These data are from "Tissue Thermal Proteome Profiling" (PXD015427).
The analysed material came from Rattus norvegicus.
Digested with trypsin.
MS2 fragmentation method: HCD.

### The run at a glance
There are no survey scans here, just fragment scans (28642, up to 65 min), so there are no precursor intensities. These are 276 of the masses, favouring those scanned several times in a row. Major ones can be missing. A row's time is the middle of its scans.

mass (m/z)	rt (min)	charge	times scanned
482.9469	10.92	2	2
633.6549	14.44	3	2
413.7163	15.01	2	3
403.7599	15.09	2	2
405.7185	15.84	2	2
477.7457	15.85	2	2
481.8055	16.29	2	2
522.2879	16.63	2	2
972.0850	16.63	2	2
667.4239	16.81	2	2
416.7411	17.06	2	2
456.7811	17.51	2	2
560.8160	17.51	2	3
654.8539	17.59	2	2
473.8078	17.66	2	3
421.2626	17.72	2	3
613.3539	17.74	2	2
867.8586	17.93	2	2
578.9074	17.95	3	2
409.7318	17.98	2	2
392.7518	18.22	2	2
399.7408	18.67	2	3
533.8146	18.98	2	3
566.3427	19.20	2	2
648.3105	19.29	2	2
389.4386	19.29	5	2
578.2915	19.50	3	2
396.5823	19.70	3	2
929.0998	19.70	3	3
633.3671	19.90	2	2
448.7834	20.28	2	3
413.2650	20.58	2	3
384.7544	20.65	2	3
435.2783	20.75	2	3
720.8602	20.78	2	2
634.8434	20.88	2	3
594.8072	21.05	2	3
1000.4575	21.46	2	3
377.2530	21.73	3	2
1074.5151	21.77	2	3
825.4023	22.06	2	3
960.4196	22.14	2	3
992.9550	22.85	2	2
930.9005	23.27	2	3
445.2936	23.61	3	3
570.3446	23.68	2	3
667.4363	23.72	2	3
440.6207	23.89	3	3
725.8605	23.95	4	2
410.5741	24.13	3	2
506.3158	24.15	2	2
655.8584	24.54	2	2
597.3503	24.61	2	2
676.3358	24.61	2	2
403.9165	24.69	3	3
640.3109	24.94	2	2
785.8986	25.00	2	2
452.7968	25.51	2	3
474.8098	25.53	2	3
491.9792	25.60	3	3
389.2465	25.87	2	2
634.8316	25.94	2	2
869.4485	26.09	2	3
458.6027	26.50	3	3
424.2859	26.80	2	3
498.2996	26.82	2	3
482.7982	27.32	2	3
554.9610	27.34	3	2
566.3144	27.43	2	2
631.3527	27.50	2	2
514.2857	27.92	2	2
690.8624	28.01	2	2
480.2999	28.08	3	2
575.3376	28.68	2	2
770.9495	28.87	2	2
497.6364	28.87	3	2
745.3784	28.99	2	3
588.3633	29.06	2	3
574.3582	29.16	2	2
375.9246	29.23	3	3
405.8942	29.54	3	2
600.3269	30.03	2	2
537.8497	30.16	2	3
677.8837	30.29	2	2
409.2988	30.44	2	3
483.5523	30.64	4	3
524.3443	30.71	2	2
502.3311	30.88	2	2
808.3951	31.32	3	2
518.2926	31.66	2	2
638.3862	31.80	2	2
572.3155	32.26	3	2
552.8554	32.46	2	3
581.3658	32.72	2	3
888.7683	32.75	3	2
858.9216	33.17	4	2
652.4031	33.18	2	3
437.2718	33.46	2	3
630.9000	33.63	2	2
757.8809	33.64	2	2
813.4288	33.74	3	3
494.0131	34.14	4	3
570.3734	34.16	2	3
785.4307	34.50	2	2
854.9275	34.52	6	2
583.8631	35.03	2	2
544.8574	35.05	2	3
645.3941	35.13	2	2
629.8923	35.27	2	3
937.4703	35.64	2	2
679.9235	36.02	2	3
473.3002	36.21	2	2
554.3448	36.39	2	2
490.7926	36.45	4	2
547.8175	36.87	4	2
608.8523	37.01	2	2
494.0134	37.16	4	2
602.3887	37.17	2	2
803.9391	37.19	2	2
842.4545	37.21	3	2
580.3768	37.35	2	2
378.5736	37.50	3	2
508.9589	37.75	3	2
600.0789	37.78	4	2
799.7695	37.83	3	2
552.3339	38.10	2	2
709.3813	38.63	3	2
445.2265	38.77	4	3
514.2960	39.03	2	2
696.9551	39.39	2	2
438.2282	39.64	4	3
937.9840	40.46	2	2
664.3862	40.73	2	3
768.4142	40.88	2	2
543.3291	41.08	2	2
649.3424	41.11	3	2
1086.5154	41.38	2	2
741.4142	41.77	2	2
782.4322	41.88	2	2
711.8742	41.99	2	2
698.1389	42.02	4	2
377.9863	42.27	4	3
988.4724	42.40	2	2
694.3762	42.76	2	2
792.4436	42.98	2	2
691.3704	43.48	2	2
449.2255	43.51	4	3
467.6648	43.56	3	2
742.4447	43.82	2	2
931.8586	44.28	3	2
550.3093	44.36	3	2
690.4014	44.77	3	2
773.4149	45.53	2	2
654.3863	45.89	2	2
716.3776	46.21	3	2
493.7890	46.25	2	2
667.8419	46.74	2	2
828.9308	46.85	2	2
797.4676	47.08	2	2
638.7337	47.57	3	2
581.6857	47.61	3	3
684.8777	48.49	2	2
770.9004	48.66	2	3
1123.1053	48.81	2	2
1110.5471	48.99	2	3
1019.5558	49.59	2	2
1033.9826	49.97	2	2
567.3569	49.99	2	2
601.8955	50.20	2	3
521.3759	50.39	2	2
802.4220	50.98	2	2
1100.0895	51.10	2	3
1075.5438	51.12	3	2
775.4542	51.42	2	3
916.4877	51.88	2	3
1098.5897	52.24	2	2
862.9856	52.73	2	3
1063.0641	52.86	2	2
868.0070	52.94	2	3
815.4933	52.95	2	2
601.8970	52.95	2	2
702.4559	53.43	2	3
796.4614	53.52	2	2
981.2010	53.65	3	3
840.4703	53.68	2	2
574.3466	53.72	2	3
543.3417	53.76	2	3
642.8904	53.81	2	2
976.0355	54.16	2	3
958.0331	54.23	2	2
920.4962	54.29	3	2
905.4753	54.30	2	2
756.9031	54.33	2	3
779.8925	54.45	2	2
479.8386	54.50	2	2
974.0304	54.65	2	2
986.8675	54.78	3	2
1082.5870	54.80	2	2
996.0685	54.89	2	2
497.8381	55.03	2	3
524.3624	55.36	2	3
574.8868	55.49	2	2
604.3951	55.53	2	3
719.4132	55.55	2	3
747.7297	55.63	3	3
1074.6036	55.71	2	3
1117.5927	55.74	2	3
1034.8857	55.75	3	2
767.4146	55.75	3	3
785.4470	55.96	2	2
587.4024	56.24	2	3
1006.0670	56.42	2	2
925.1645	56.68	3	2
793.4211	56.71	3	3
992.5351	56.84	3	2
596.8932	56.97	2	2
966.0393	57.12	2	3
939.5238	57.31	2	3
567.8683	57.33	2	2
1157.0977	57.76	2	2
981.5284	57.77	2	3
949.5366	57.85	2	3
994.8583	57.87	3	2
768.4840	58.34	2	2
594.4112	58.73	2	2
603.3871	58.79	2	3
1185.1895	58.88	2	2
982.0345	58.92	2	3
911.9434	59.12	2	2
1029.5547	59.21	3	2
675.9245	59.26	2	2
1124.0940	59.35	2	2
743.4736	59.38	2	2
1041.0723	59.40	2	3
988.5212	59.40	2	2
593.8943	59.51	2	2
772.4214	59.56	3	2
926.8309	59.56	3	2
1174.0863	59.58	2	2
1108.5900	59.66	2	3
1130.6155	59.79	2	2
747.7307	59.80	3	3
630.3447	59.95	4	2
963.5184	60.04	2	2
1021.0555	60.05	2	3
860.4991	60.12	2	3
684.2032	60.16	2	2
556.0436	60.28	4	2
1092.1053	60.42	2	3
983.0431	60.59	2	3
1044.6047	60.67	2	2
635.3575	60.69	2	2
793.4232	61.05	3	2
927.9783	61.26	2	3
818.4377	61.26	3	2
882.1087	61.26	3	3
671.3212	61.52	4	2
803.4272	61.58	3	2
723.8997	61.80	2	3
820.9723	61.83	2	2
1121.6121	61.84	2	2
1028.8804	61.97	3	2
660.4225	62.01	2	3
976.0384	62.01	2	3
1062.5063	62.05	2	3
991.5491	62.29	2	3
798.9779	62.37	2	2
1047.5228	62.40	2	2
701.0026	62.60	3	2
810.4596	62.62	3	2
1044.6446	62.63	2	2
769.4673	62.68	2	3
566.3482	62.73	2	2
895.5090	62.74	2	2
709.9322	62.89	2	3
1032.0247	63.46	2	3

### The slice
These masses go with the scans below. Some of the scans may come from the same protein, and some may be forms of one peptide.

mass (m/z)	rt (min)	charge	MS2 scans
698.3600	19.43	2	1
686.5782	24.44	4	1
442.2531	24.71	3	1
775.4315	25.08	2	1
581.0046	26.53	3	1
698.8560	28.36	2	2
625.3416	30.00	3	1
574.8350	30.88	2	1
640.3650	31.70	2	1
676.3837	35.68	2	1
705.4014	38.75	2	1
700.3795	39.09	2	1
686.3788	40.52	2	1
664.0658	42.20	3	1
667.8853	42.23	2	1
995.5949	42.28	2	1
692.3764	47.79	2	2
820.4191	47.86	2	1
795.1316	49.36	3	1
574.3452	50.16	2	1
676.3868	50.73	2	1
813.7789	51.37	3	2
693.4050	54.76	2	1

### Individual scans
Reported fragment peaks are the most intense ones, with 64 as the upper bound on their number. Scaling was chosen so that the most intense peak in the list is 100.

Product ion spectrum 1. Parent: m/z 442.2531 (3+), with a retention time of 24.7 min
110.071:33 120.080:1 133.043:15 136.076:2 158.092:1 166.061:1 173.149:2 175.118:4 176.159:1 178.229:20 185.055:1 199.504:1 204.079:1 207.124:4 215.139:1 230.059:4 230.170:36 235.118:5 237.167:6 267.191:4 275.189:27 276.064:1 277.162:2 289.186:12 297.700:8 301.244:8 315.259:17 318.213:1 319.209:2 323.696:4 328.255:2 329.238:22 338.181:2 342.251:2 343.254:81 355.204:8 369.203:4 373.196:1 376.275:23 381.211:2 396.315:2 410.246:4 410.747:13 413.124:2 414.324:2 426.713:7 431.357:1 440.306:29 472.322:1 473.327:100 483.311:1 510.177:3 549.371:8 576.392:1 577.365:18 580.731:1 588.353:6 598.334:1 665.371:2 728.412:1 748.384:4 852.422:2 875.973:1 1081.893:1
Assigned peaks:
376.275  y1
473.327  y2
237.167  y2 2+
588.353  y3
748.384  y4
343.254  b1
440.306  b2
577.365  b3
289.186  b3 2+
369.203  b4 2+
852.422  b5
426.713  b5 2+
315.259  a1
549.371  a3
207.124  int. PH-CO
235.118  int. PH
276.064  int. C[Carbamidomethyl]D
413.124  int. HC[Carbamidomethyl]D
510.177  int. PHC[Carbamidomethyl]D
110.071  imm(H)
133.043  imm(C(cam))
230.170  tag ion
Sequences that fit:
1) [TMT6plex]-LPHC[Carbamidomethyl]DPK[TMT6plex] (confidence 0.99)
Protein: Tight junction protein 1 (Tjp1, A0A8I6AFQ2)

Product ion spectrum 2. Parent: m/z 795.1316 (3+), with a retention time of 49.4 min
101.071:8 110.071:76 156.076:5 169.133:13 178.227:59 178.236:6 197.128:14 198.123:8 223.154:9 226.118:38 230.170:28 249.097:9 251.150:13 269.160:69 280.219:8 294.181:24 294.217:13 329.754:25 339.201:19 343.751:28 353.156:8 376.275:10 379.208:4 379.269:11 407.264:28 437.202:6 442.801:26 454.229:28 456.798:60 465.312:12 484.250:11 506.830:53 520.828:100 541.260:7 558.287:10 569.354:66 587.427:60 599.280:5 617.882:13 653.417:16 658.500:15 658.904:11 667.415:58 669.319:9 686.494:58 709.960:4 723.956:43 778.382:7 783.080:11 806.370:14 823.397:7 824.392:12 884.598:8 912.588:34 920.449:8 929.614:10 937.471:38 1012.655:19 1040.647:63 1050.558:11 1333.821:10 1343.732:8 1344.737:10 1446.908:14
Assigned peaks:
269.160  y2
484.250  y4
599.280  y5
937.471  y8
1050.558  y9
1343.732  y12
587.427  b1
294.217  b1 2+
686.494  b2
343.751  b2 2+
912.588  b4
456.798  b4 2+
1040.647  b5
520.828  b5 2+
569.354  b6 2+
617.882  b7 2+
1333.821  b8
667.415  b8 2+
1446.908  b9
723.956  b9 2+
251.150  y2-H2O
379.208  y3-H2O
823.397  y7-NH3
920.449  y8-NH3
658.904  b8-NH3 2+
658.500  a2
884.598  a4
1012.655  a5
169.133  int. VP-CO
197.128  int. VP
198.123  int. QP-CO
226.118  int. QP
294.181  int. PPV
339.201  int. LPQ
353.156  int. SQH
407.264  int. PPVL
454.229  int. VPEQ
541.260  int. PQLDS
669.319  int. PQLDSQ
101.071  imm(Q)
110.071  imm(H)
230.170  tag ion
1344.737  y12 isotope
Sequences that fit:
1) [TMT6plex]-K[TMT6plex]VPEQPPVLPQLDSQHL (confidence 0.99)
Protein: Nucleobindin-1 (Nucb1, Q63083)

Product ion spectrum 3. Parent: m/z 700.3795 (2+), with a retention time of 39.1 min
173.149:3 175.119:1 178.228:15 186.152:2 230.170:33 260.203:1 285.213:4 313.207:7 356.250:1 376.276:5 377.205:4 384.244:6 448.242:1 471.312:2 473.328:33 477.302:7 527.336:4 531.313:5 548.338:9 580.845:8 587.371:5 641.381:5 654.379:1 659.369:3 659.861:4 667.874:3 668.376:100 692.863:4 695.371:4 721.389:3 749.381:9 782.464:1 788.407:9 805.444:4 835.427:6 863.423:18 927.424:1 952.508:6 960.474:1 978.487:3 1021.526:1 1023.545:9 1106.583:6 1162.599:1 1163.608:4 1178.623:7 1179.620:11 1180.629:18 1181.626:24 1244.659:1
Assigned peaks:
376.276  y1
473.328  y2
587.371  y3
805.444  y4
952.508  y5
1023.545  y6
377.205  b1
448.242  b2
927.424  b5
788.407  y4-NH3
384.244  b2-CH4SO
531.313  b3-CH4SO
749.381  b4-CH4SO
863.423  b5-CH4SO
960.474  b6-CH4SO
668.376  prec-CH4SO 2+
230.170  tag ion
Sequences that fit:
1) [TMT6plex]-M[Oxidation]AFW[Dioxidation]NPK[TMT6plex] (confidence 0.90)
Protein: Glutathione S-transferase Mu 2 (Gstm2, P08010)

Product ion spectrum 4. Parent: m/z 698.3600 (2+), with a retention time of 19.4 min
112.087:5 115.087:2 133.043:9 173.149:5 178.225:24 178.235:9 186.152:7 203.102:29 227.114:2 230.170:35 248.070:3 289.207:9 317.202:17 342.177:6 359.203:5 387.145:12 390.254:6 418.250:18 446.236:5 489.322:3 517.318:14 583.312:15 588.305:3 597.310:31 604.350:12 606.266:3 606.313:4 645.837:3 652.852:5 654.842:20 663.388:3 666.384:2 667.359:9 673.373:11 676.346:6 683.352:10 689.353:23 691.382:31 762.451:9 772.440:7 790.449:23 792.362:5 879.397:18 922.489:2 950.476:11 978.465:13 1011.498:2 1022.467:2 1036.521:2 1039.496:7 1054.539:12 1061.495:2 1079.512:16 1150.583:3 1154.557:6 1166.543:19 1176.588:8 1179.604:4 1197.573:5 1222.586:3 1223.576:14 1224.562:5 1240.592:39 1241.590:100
Assigned peaks:
203.102  y2
359.203  y3
446.236  y4
606.266  y5
792.362  y7
879.397  y8
978.465  y9
1079.512  y10
317.202  b1
418.250  b2
517.318  b3
604.350  b4
691.382  b5
790.449  b6
950.476  b7
597.310  b9 2+
645.837  b10 2+
342.177  y3-NH3
1061.495  y10-H2O
673.373  b5-H2O
772.440  b6-H2O
1176.588  b9-NH3
588.305  b9-H2O 2+
289.207  a1
390.254  a2
489.322  a3
663.388  a5
762.451  a6
922.489  a7
689.353  prec-H2O 2+
248.070  int. C[Carbamidomethyl]S
112.087  imm(R-NH3)
133.043  imm(C(cam))
230.170  tag ion
Sequences that fit:
1) [TMT6plex]-STVSSVC[Carbamidomethyl]SRPS (confidence 0.99)
Protein: Alpha/beta-tubulin-N-acetyltransferase 9 (Nat9, F7FH79)

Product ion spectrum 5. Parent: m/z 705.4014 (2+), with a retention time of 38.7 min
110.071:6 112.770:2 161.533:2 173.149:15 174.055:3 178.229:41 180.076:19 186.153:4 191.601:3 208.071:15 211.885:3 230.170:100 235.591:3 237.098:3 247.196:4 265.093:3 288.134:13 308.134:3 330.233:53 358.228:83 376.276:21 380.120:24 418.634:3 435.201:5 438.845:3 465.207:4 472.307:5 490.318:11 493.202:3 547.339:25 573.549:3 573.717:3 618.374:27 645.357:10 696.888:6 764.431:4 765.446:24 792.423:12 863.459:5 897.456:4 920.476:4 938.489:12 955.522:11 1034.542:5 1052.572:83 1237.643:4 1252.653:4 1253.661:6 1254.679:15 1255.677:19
Assigned peaks:
376.276  y1
490.318  y2
547.339  y3
618.374  y4
765.446  y5
955.522  y6
1052.572  y7
358.228  b1
645.357  b3
792.423  b4
863.459  b5
920.476  b6
472.307  y2-H2O
938.489  y6-NH3
330.233  a1
764.431  a4
696.888  prec-NH3 2+
288.134  int. PW[Trp->Kynurenin]
435.201  int. PW[Trp->Kynurenin]F
230.170  tag ion
Sequences that fit:
1) [TMT6plex]-QPW[Trp->Kynurenin]FAGNK[TMT6plex] (confidence 0.90)
Protein: Glutathione S-transferase Mu 2 (Gstm2, P08010)

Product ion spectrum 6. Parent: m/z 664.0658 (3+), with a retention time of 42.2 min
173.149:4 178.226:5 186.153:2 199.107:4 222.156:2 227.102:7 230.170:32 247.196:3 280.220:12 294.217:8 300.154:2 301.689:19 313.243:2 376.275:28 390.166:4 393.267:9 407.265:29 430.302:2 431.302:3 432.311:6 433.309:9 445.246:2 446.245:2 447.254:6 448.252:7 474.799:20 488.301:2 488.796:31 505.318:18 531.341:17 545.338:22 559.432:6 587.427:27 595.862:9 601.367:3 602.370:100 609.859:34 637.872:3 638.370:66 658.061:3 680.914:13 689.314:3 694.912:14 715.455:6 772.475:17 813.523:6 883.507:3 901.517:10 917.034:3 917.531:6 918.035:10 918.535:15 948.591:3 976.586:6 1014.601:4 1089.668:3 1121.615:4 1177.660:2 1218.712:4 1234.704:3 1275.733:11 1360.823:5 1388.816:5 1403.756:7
Assigned peaks:
376.275  y1
505.318  y2
602.370  y3
301.689  y3 2+
715.455  y4
772.475  y5
901.517  y6
1014.601  y7
1177.660  y8
1403.756  y10
587.427  b1
294.217  b1 2+
813.523  b3
407.265  b3 2+
976.586  b4
488.796  b4 2+
1089.668  b5
545.338  b5 2+
1218.712  b6
609.859  b6 2+
1275.733  b7
638.370  b7 2+
1388.816  b8
694.912  b8 2+
883.507  y6-H2O
559.432  a1
948.591  a4
1360.823  a8
658.061  prec-H2O 3+
199.107  int. PE-CO
227.102  int. PE
300.154  int. LEG
390.166  int. PEY
689.314  int. PEYLEG
230.170  tag ion
Sequences that fit:
1) [TMT6plex]-K[TMT6plex]PEYLEGLPEK[TMT6plex] (confidence 0.99)
Protein: Glutathione S-transferase Mu 2 (Gstm2, P08010)

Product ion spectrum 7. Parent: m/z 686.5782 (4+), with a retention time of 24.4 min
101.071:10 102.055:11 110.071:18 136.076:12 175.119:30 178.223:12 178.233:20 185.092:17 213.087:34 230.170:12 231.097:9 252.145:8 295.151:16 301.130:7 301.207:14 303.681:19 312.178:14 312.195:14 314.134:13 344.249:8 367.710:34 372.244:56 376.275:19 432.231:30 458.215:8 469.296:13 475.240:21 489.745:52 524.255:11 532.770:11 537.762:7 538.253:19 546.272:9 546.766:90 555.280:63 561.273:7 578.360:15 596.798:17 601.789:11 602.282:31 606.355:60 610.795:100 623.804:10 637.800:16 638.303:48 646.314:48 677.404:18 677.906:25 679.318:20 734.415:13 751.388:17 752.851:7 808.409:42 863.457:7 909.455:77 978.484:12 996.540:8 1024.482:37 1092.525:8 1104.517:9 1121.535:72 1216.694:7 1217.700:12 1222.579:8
Assigned peaks:
175.119  y1
312.178  y2
475.240  y3
638.303  y4
751.388  y5
808.409  y6
909.455  y7
1024.482  y8
1121.535  y9
561.273  y9 2+
1222.579  y10
301.207  b1
372.244  b2
469.296  b3
606.355  b4
303.681  b4 2+
734.415  b5
367.710  b5 2+
863.457  b6
432.231  b6 2+
978.484  b7
489.745  b7 2+
1092.525  b8
546.766  b8 2+
610.795  b9 2+
646.314  b10 2+
295.151  y2-NH3
458.215  y3-NH3
1104.517  y9-NH3
537.762  b8-H2O 2+
538.253  b8-NH3 2+
601.789  b9-H2O 2+
602.282  b9-NH3 2+
637.800  b10-NH3 2+
752.851  b12-NH3 2+
344.249  a2
578.360  a4
185.092  int. PD-CO
213.087  int. PD
231.097  int. TE
301.130  int. YH
314.134  int. TPD
101.071  imm(Q)
102.055  imm(E)
110.071  imm(H)
136.076  imm(Y)
230.170  tag ion
Sequences that fit:
1) [TMT6plex]-AAPHQEDNQATETPDTGLYYHR (confidence 0.99)
Protein: Nucleobindin-1 (Nucb1, Q63083)

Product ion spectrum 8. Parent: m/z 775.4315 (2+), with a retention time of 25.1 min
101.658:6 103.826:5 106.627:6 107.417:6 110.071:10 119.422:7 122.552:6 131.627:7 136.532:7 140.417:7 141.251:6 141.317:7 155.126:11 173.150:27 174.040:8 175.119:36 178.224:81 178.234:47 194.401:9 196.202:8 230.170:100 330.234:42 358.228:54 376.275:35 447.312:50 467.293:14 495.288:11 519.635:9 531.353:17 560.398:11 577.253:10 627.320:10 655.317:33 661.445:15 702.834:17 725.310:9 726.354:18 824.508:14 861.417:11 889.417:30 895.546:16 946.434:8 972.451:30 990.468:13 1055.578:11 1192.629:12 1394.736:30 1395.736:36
Assigned peaks:
376.275  y1
447.312  y2
560.398  y3
661.445  y4
824.508  y5
895.546  y6
1055.578  y7
1192.629  y8
358.228  b1
495.288  b2
655.317  b3
726.354  b4
889.417  b5
990.468  b6
972.451  b6-H2O
330.234  a1
467.293  a2
627.320  a3
110.071  imm(H)
230.170  tag ion
Sequences that fit:
1) [TMT6plex]-QHC[Carbamidomethyl]AYTIAK[TMT6plex] (confidence 0.99)
Protein: Hydroxysteroid dehydrogenase-like protein 2 (Hsdl2, Q4V8F9)

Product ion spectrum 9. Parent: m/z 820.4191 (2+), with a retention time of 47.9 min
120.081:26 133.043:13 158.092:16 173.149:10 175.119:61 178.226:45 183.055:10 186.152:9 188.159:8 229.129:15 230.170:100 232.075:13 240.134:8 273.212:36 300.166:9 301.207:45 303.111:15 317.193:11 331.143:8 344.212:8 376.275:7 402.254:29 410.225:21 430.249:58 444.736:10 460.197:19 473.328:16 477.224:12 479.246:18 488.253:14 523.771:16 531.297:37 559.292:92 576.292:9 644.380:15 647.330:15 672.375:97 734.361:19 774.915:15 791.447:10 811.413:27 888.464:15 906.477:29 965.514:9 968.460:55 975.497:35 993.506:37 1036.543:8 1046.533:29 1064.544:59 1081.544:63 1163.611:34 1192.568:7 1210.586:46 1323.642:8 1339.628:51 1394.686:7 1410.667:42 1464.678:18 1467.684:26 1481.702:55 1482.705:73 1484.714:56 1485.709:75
Assigned peaks:
175.119  y1
317.193  y3
477.224  y4
576.292  y5
647.330  y6
734.361  y7
968.460  y9
1081.544  y10
1210.586  y11
1339.628  y12
301.207  b1
430.249  b2
559.292  b3
672.375  b4
906.477  b6
993.506  b7
1064.544  b8
1163.611  b9
1323.642  b10
1394.686  b11
158.092  y1-NH3
229.129  y2-NH3
300.166  y3-NH3
460.197  y4-NH3
1192.568  y11-H2O
888.464  b6-H2O
975.497  b7-H2O
1046.533  b8-H2O
273.212  a1
402.254  a2
531.297  a3
644.380  a4
965.514  a7
1036.543  a8
811.413  prec-H2O 2+
232.075  int. C[Carbamidomethyl]A
303.111  int. C[Carbamidomethyl]AA
331.143  int. AVC[Carbamidomethyl]
120.081  imm(F)
133.043  imm(C(cam))
230.170  tag ion
Sequences that fit:
1) [TMT6plex]-AEELFSSAVC[Carbamidomethyl]AAR (confidence 0.99)
Protein: Chronophin (Pdxp, Q8VD52)

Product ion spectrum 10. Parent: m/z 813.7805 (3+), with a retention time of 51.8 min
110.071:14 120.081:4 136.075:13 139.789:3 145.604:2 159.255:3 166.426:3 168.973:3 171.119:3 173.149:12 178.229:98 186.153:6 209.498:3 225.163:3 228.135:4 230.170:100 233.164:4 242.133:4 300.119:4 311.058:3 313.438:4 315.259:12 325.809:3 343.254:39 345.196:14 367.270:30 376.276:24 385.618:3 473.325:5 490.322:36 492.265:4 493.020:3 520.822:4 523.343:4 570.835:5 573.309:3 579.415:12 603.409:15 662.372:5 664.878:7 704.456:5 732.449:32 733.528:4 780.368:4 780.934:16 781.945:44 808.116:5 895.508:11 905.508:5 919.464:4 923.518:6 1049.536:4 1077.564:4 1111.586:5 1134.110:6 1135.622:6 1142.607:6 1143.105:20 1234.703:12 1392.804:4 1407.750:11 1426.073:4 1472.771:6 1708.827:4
Assigned peaks:
376.276  y1
733.528  y2
367.270  y2 2+
570.835  y5 2+
664.878  y7 2+
343.254  b1
490.322  b2
603.409  b3
732.449  b4
895.508  b5
1111.586  b7
315.259  a1
704.456  a4
120.081  imm(F)
136.075  imm(Y)
230.170  tag ion
Sequences that fit:
1) [TMT6plex]-LFLEYTDTSYEDK[TMT6plex]K[TMT6plex] (confidence 0.99)
Protein: Glutathione S-transferase Mu 2 (Gstm2, P08010)

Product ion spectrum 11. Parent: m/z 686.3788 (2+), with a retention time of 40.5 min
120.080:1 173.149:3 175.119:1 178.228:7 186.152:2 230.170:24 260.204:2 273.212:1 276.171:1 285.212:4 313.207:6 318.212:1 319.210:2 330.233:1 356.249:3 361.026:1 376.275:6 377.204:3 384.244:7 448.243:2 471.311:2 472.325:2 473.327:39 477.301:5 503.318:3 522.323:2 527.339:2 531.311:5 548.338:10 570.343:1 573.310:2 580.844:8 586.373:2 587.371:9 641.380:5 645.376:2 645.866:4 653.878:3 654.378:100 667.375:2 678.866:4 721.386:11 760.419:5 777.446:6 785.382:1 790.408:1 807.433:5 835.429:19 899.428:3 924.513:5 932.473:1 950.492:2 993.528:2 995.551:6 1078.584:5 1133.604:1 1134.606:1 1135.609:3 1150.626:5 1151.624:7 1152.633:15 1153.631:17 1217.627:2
Against scan 3, the neutral mass is about 28.00 Da lighter. The peaks in common include scan 3's b1, b2, y1, y2 and y3. Shifted by that mass: that scan's b5 to 899.428, y4 to 777.446, y5 to 924.513, y6 to 995.551.
Assigned peaks:
376.275  y1
473.327  y2
587.371  y3
777.446  y4
924.513  y5
995.551  y6
377.204  b1
448.243  b2
785.382  b4
899.428  b5
570.343  y3-NH3
760.419  y4-NH3
384.244  b2-CH4SO
531.311  b3-CH4SO
721.386  b4-CH4SO
835.429  b5-CH4SO
654.378  prec-CH4SO 2+
120.080  imm(F)
230.170  tag ion
Sequences that fit:
1) [TMT6plex]-M[Oxidation]AFW[Trp->Kynurenin]NPK[TMT6plex] (confidence 0.90)
Protein: Glutathione S-transferase Mu 2 (Gstm2, P08010)

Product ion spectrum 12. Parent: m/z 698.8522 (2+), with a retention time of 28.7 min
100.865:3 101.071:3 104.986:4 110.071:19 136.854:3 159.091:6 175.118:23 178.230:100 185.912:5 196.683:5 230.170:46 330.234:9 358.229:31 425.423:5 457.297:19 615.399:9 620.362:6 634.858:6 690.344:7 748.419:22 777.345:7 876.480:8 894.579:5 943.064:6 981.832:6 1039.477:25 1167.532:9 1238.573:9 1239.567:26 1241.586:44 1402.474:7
Assigned peaks:
175.118  y1
777.345  y5
1039.477  y7
358.229  b1
457.297  b2
620.362  b3
748.419  b4
876.480  b5
330.234  a1
690.344  prec-NH3 2+
101.071  imm(Q)
159.091  imm(W)
230.170  tag ion
Sequences that fit:
1) [TMT6plex]-QVYQQC[Carbamidomethyl]WR (confidence 0.99)
Protein: CD59 glycoprotein (Cd59, P27274)

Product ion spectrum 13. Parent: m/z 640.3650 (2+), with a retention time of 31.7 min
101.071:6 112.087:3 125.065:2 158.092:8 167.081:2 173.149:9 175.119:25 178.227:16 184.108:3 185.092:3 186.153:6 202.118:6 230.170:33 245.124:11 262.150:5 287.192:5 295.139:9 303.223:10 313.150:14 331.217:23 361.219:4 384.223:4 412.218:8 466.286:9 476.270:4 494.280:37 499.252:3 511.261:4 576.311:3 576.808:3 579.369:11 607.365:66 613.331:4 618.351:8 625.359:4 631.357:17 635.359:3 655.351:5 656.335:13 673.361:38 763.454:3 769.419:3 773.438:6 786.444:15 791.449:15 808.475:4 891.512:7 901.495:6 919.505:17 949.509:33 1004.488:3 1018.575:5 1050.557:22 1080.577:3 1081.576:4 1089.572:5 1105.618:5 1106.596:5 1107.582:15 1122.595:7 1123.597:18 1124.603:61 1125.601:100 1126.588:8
Assigned peaks:
175.119  y1
262.150  y2
361.219  y3
576.311  y5
673.361  y6
786.444  y7
949.509  y8
331.217  b1
494.280  b2
607.365  b3
791.449  b5
919.505  b6
1018.575  b7
158.092  y1-NH3
245.124  y2-NH3
655.351  y6-H2O
656.335  y6-NH3
769.419  y7-NH3
476.270  b2-H2O
773.438  b5-H2O
901.495  b6-H2O
303.223  a1
466.286  a2
579.369  a3
763.454  a5
891.512  a6
631.357  prec-H2O 2+
167.081  int. PS-H2O
185.092  int. PS
295.139  int. PSQ-H2O
313.150  int. PSQ
412.218  int. PSQV
499.252  int. PSQVS
101.071  imm(Q)
112.087  imm(R-NH3)
230.170  tag ion
Sequences that fit:
1) [TMT6plex]-TYLPSQVSR (confidence 0.99)
Protein: Coatomer subunit beta' (Copb2, O35142)

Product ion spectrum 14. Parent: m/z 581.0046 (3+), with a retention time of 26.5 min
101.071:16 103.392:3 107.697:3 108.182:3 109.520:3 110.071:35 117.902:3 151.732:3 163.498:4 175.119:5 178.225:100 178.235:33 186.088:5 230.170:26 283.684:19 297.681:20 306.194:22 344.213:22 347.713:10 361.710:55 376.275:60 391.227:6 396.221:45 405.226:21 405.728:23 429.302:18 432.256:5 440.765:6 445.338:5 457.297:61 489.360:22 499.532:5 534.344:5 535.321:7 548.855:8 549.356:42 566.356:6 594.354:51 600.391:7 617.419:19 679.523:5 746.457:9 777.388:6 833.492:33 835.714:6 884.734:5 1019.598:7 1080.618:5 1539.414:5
Assigned peaks:
376.275  y1
489.360  y2
617.419  y3
746.457  y4
833.492  y5
1019.598  y7
344.213  b1
457.297  b2
594.354  b3
297.681  b3 2+
361.710  b4 2+
405.226  b5 2+
600.391  y3-NH3
396.221  b5-H2O 2+
429.302  a2
566.356  a3
101.071  imm(Q)
110.071  imm(H)
230.170  tag ion
Sequences that fit:
1) [TMT6plex]-NIHQSVSEQIK[TMT6plex] (confidence 0.99)
Protein: Calcium/calmodulin-dependent protein kinase type 1 (Camk1, Q63450)

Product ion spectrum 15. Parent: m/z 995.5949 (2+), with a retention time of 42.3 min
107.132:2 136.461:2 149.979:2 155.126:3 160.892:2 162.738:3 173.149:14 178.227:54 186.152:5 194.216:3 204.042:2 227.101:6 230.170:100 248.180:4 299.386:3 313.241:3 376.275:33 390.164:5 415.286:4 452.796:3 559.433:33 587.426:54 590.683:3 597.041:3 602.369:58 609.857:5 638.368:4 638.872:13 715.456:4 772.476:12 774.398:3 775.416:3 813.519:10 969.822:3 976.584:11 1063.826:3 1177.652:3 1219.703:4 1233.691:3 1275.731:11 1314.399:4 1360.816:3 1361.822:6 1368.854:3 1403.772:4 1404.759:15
The same neutral mass as scan 6, in a different charge state and at about the same time. Recurring here: scan 6's b7, b7 2+, y1, y3, y4, y5, y8 and y10.
Assigned peaks:
376.275  y1
602.369  y3
715.456  y4
772.476  y5
1177.652  y8
1403.772  y10
587.426  b1
813.519  b3
976.584  b4
609.857  b6 2+
1275.731  b7
638.368  b7 2+
559.433  a1
227.101  int. PE
390.164  int. PEY
230.170  tag ion
Sequences that fit:
1) [TMT6plex]-K[TMT6plex]PEYLEGLPEK[TMT6plex] (confidence 0.99)
Protein: Glutathione S-transferase Mu 2 (Gstm2, P08010)

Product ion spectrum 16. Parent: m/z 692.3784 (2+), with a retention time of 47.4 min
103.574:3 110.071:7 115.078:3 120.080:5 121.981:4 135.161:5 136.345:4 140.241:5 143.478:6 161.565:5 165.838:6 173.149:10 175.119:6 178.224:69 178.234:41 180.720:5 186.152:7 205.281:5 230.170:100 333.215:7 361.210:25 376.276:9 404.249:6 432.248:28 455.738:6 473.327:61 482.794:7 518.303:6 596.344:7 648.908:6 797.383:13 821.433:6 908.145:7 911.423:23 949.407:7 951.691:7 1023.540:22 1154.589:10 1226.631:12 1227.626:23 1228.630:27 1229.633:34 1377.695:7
Against scan 3, this peptide measures about 16.00 Da lighter. The peaks in common include that scan's y1, y2 and y6. Shifted by that mass: that scan's b1 to 361.210, b2 to 432.248, b5 to 911.423.
Assigned peaks:
376.276  y1
473.327  y2
1023.540  y6
361.210  b1
432.248  b2
797.383  b4
911.423  b5
333.215  a1
404.249  a2
120.080  imm(F)
230.170  tag ion
Sequences that fit:
1) [TMT6plex]-MAFW[Dioxidation]NPK[TMT6plex] (confidence 0.90)
Protein: Glutathione S-transferase Mu 2 (Gstm2, P08010)

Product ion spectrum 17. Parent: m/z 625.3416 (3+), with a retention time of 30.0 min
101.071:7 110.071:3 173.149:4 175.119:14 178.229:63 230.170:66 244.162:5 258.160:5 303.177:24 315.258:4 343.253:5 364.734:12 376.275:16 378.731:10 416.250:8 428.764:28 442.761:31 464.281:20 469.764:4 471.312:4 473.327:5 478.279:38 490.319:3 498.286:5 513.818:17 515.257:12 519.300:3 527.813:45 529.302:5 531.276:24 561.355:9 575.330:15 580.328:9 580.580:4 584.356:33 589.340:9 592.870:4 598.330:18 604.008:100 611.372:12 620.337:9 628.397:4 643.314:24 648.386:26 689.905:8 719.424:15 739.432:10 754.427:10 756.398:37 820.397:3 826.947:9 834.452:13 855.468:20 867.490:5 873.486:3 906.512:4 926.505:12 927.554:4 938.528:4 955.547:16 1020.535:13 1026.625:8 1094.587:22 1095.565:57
Assigned peaks:
175.119  y1
303.177  y2
820.397  y6
258.160  b2 2+
628.397  b3
378.731  b4 2+
442.761  b5 2+
955.547  b6
478.279  b6 2+
527.813  b7 2+
584.356  b8 2+
648.386  b9 2+
515.257  y4-CH4SO
643.314  y5-CH4SO
756.398  y6-CH4SO
855.468  y7-CH4SO
926.505  y8-CH4SO
498.286  b2-NH3
611.372  b3-NH3
739.432  b4-NH3
867.490  b5-NH3
938.528  b6-NH3
469.764  b6-NH3 2+
519.300  b7-NH3 2+
927.554  a6
604.008  prec-CH4SO 3+
101.071  imm(Q)
230.170  tag ion
Sequences that fit:
1) [TMT6plex]-RELQQAVLQM[Oxidation]EQR (confidence 0.99)
Protein: Nucleobindin-1 (Nucb1, Q63083)

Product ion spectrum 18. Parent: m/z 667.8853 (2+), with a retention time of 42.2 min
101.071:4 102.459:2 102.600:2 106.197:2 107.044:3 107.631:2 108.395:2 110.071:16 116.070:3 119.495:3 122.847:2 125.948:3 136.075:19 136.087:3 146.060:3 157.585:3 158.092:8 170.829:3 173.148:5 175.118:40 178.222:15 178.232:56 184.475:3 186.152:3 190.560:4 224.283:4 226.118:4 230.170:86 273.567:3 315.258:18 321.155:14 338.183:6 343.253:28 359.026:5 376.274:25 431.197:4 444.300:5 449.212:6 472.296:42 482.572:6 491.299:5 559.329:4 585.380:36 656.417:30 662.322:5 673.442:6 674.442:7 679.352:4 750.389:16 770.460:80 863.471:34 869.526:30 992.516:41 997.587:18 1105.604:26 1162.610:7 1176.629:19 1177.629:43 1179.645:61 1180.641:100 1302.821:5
Assigned peaks:
175.118  y1
338.183  y2
679.352  y5
750.389  y6
863.471  y7
992.516  y8
343.253  b1
472.296  b2
585.380  b3
656.417  b4
770.460  b5
869.526  b6
997.587  b7
158.092  y1-NH3
321.155  y2-NH3
449.212  y3-NH3
662.322  y5-NH3
315.258  a1
444.300  a2
101.071  imm(Q)
136.075  imm(Y)
230.170  tag ion
Sequences that fit:
1) [TMT6plex]-LEIANVQYR (confidence 0.99)
Protein: CD59 glycoprotein (Cd59, P27274)

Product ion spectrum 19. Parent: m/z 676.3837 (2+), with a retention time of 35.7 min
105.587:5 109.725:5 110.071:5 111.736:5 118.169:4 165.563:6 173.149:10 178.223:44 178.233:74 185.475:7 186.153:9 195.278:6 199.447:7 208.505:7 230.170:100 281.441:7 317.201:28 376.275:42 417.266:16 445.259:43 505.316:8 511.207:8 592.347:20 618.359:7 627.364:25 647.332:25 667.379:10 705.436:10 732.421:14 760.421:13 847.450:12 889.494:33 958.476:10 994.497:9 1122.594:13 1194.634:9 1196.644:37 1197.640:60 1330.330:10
Assigned peaks:
376.275  y1
505.316  y2
592.347  y3
705.436  y4
317.201  b1
445.259  b2
647.332  b3
760.421  b4
847.450  b5
889.494  y5-H2O
958.476  b6-H2O
417.266  a2
732.421  a4
667.379  prec-H2O 2+
230.170  tag ion
Sequences that fit:
1) [TMT6plex]-SQW[Oxidation]LSEK[TMT6plex] (confidence 0.90)
Protein: Glutathione S-transferase Mu 2 (Gstm2, P08010) (or a close relative)

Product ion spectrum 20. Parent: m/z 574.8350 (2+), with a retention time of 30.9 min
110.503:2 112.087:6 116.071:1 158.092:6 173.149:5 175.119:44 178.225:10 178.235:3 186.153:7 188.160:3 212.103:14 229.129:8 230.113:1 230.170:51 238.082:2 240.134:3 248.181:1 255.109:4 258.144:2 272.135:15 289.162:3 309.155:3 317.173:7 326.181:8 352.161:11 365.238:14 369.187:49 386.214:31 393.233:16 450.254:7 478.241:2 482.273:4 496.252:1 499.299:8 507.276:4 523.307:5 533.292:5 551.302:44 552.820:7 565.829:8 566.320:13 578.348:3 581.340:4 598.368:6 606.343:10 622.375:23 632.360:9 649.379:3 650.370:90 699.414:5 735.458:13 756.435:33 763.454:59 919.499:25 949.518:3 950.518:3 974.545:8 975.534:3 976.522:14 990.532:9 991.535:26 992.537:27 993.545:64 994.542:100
Assigned peaks:
175.119  y1
289.162  y2
386.214  y3
499.299  y4
598.368  y5
699.414  y6
756.435  y7
393.233  b1
450.254  b2
551.302  b3
650.370  b4
763.454  b5
974.545  b7
158.092  y1-NH3
272.135  y2-NH3
369.187  y3-NH3
482.273  y4-NH3
581.340  y5-NH3
533.292  b3-H2O
632.360  b4-H2O
365.238  a1
523.307  a3
622.375  a4
735.458  a5
565.829  prec-H2O 2+
566.320  prec-NH3 2+
212.103  int. PN
240.134  int. GTV-H2O
258.144  int. GTV
112.087  imm(R-NH3)
230.170  tag ion
Sequences that fit:
1) [TMT6plex]-YGTVIPNR (confidence 0.99)
Protein: Boule homolog, RNA binding protein (Boll, A0A0G2K6M1)

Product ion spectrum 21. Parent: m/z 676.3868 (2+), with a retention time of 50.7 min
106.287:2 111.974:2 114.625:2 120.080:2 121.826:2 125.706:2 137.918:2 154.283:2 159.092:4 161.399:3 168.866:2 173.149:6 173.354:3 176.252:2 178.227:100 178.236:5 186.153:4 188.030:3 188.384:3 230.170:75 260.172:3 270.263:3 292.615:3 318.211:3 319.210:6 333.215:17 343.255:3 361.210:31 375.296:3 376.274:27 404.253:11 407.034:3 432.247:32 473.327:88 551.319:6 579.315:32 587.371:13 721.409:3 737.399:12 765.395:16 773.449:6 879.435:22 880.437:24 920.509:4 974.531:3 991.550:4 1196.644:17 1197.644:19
Compared with scan 16, the neutral mass is about 31.98 Da lighter. Shared peaks include that scan's b1, b2, y1 and y2. Shifted by that mass: that scan's b4 to 765.395, b5 to 879.435, y6 to 991.550.
Assigned peaks:
376.274  y1
473.327  y2
587.371  y3
773.449  y4
920.509  y5
991.550  y6
361.210  b1
432.247  b2
579.315  b3
765.395  b4
879.435  b5
974.531  y6-NH3
333.215  a1
404.253  a2
551.319  a3
737.399  a4
120.080  imm(F)
159.092  imm(W)
230.170  tag ion
880.437  b5 isotope
Sequences that fit:
1) [TMT6plex]-MAFWNPK[TMT6plex] (confidence 0.99)
Protein: Glutathione S-transferase Mu 2 (Gstm2, P08010)

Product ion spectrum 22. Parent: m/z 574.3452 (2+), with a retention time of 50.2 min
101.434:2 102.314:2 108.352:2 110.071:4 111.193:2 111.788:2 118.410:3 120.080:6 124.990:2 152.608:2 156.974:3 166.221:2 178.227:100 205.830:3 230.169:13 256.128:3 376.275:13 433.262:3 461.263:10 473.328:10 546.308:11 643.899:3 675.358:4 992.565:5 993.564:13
Assigned peaks: nothing assigned
Sequences that fit: no reliable match

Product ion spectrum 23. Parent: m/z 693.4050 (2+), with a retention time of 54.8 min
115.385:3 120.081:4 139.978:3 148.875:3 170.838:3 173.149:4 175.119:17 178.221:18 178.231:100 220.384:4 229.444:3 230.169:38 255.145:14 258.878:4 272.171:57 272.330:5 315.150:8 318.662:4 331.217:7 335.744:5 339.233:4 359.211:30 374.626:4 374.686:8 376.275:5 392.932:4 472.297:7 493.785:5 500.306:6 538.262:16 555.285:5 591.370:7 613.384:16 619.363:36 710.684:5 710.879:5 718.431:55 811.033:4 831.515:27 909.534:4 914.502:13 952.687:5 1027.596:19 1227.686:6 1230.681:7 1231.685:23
Assigned peaks:
175.119  y1
272.171  y2
555.285  y5
914.502  y8
1027.596  y9
359.211  b1
472.297  b2
619.363  b3
718.431  b4
831.515  b5
255.145  y2-NH3
538.262  y5-NH3
331.217  a1
591.370  a3
120.081  imm(F)
230.169  tag ion
Sequences that fit:
1) [TMT6plex]-ELFVLPGEPR (confidence 0.99)
Protein: Low-density lipoprotein receptor-related protein 8 (Lrp8, A6JYS8)

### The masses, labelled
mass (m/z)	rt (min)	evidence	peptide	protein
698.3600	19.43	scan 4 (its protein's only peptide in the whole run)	[TMT6plex]-STVSSVC[Carbamidomethyl]SRPS	Nat9 (rests on one peptide)
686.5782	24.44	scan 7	[TMT6plex]-AAPHQEDNQATETPDTGLYYHR	Nucb1
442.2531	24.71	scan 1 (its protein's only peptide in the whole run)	[TMT6plex]-LPHC[Carbamidomethyl]DPK[TMT6plex]	Tjp1 (rests on one peptide)
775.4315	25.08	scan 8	[TMT6plex]-QHC[Carbamidomethyl]AYTIAK[TMT6plex]	Hsdl2
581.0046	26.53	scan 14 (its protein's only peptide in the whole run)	[TMT6plex]-NIHQSVSEQIK[TMT6plex]	Camk1 (rests on one peptide)
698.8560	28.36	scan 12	[TMT6plex]-QVYQQC[Carbamidomethyl]WR	Cd59
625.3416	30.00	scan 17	[TMT6plex]-RELQQAVLQM[Oxidation]EQR	Nucb1
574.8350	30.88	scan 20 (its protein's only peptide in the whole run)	[TMT6plex]-YGTVIPNR	Boll (rests on one peptide)
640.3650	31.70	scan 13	[TMT6plex]-TYLPSQVSR	Copb2
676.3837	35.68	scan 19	[TMT6plex]-SQW[Oxidation]LSEK[TMT6plex]	Gstm2 (or a close relative)
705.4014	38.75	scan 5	[TMT6plex]-QPW[Trp->Kynurenin]FAGNK[TMT6plex]	Gstm2
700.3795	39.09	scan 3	[TMT6plex]-M[Oxidation]AFW[Dioxidation]NPK[TMT6plex]	Gstm2
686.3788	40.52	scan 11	[TMT6plex]-M[Oxidation]AFW[Trp->Kynurenin]NPK[TMT6plex]	Gstm2
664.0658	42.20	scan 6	[TMT6plex]-K[TMT6plex]PEYLEGLPEK[TMT6plex]	Gstm2
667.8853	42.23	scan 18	[TMT6plex]-LEIANVQYR	Cd59
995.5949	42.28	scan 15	[TMT6plex]-K[TMT6plex]PEYLEGLPEK[TMT6plex]	Gstm2
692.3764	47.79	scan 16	[TMT6plex]-MAFW[Dioxidation]NPK[TMT6plex]	Gstm2
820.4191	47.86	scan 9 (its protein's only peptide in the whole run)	[TMT6plex]-AEELFSSAVC[Carbamidomethyl]AAR	Pdxp (rests on one peptide)
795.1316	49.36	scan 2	[TMT6plex]-K[TMT6plex]VPEQPPVLPQLDSQHL	Nucb1
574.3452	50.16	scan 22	no label	-
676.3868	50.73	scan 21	[TMT6plex]-MAFWNPK[TMT6plex]	Gstm2
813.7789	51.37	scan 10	[TMT6plex]-LFLEYTDTSYEDK[TMT6plex]K[TMT6plex]	Gstm2
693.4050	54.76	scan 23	[TMT6plex]-ELFVLPGEPR	Lrp8

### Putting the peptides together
- Scans 2, 7 and 17: 3 peptides of Nucleobindin-1 (Nucb1, Q63083). These scans cover residues 31-52, 386-398 and 443-459 of its 459 residues.
- Scans 3, 5, 6, 10, 11, 15, 16, 19 and 21: 5 peptides of Glutathione S-transferase Mu 2 (Gstm2, P08010). These scans cover residues 19-32, 44-50, 124-134, 145-152 and 212-218 of its 218 residues. 1 of the peptides could also come from a close relative.
- Scans 12 and 18: 2 peptides of CD59 glycoprotein (Cd59, P27274). These scans cover residues 56-63 and 76-84 of its 126 residues.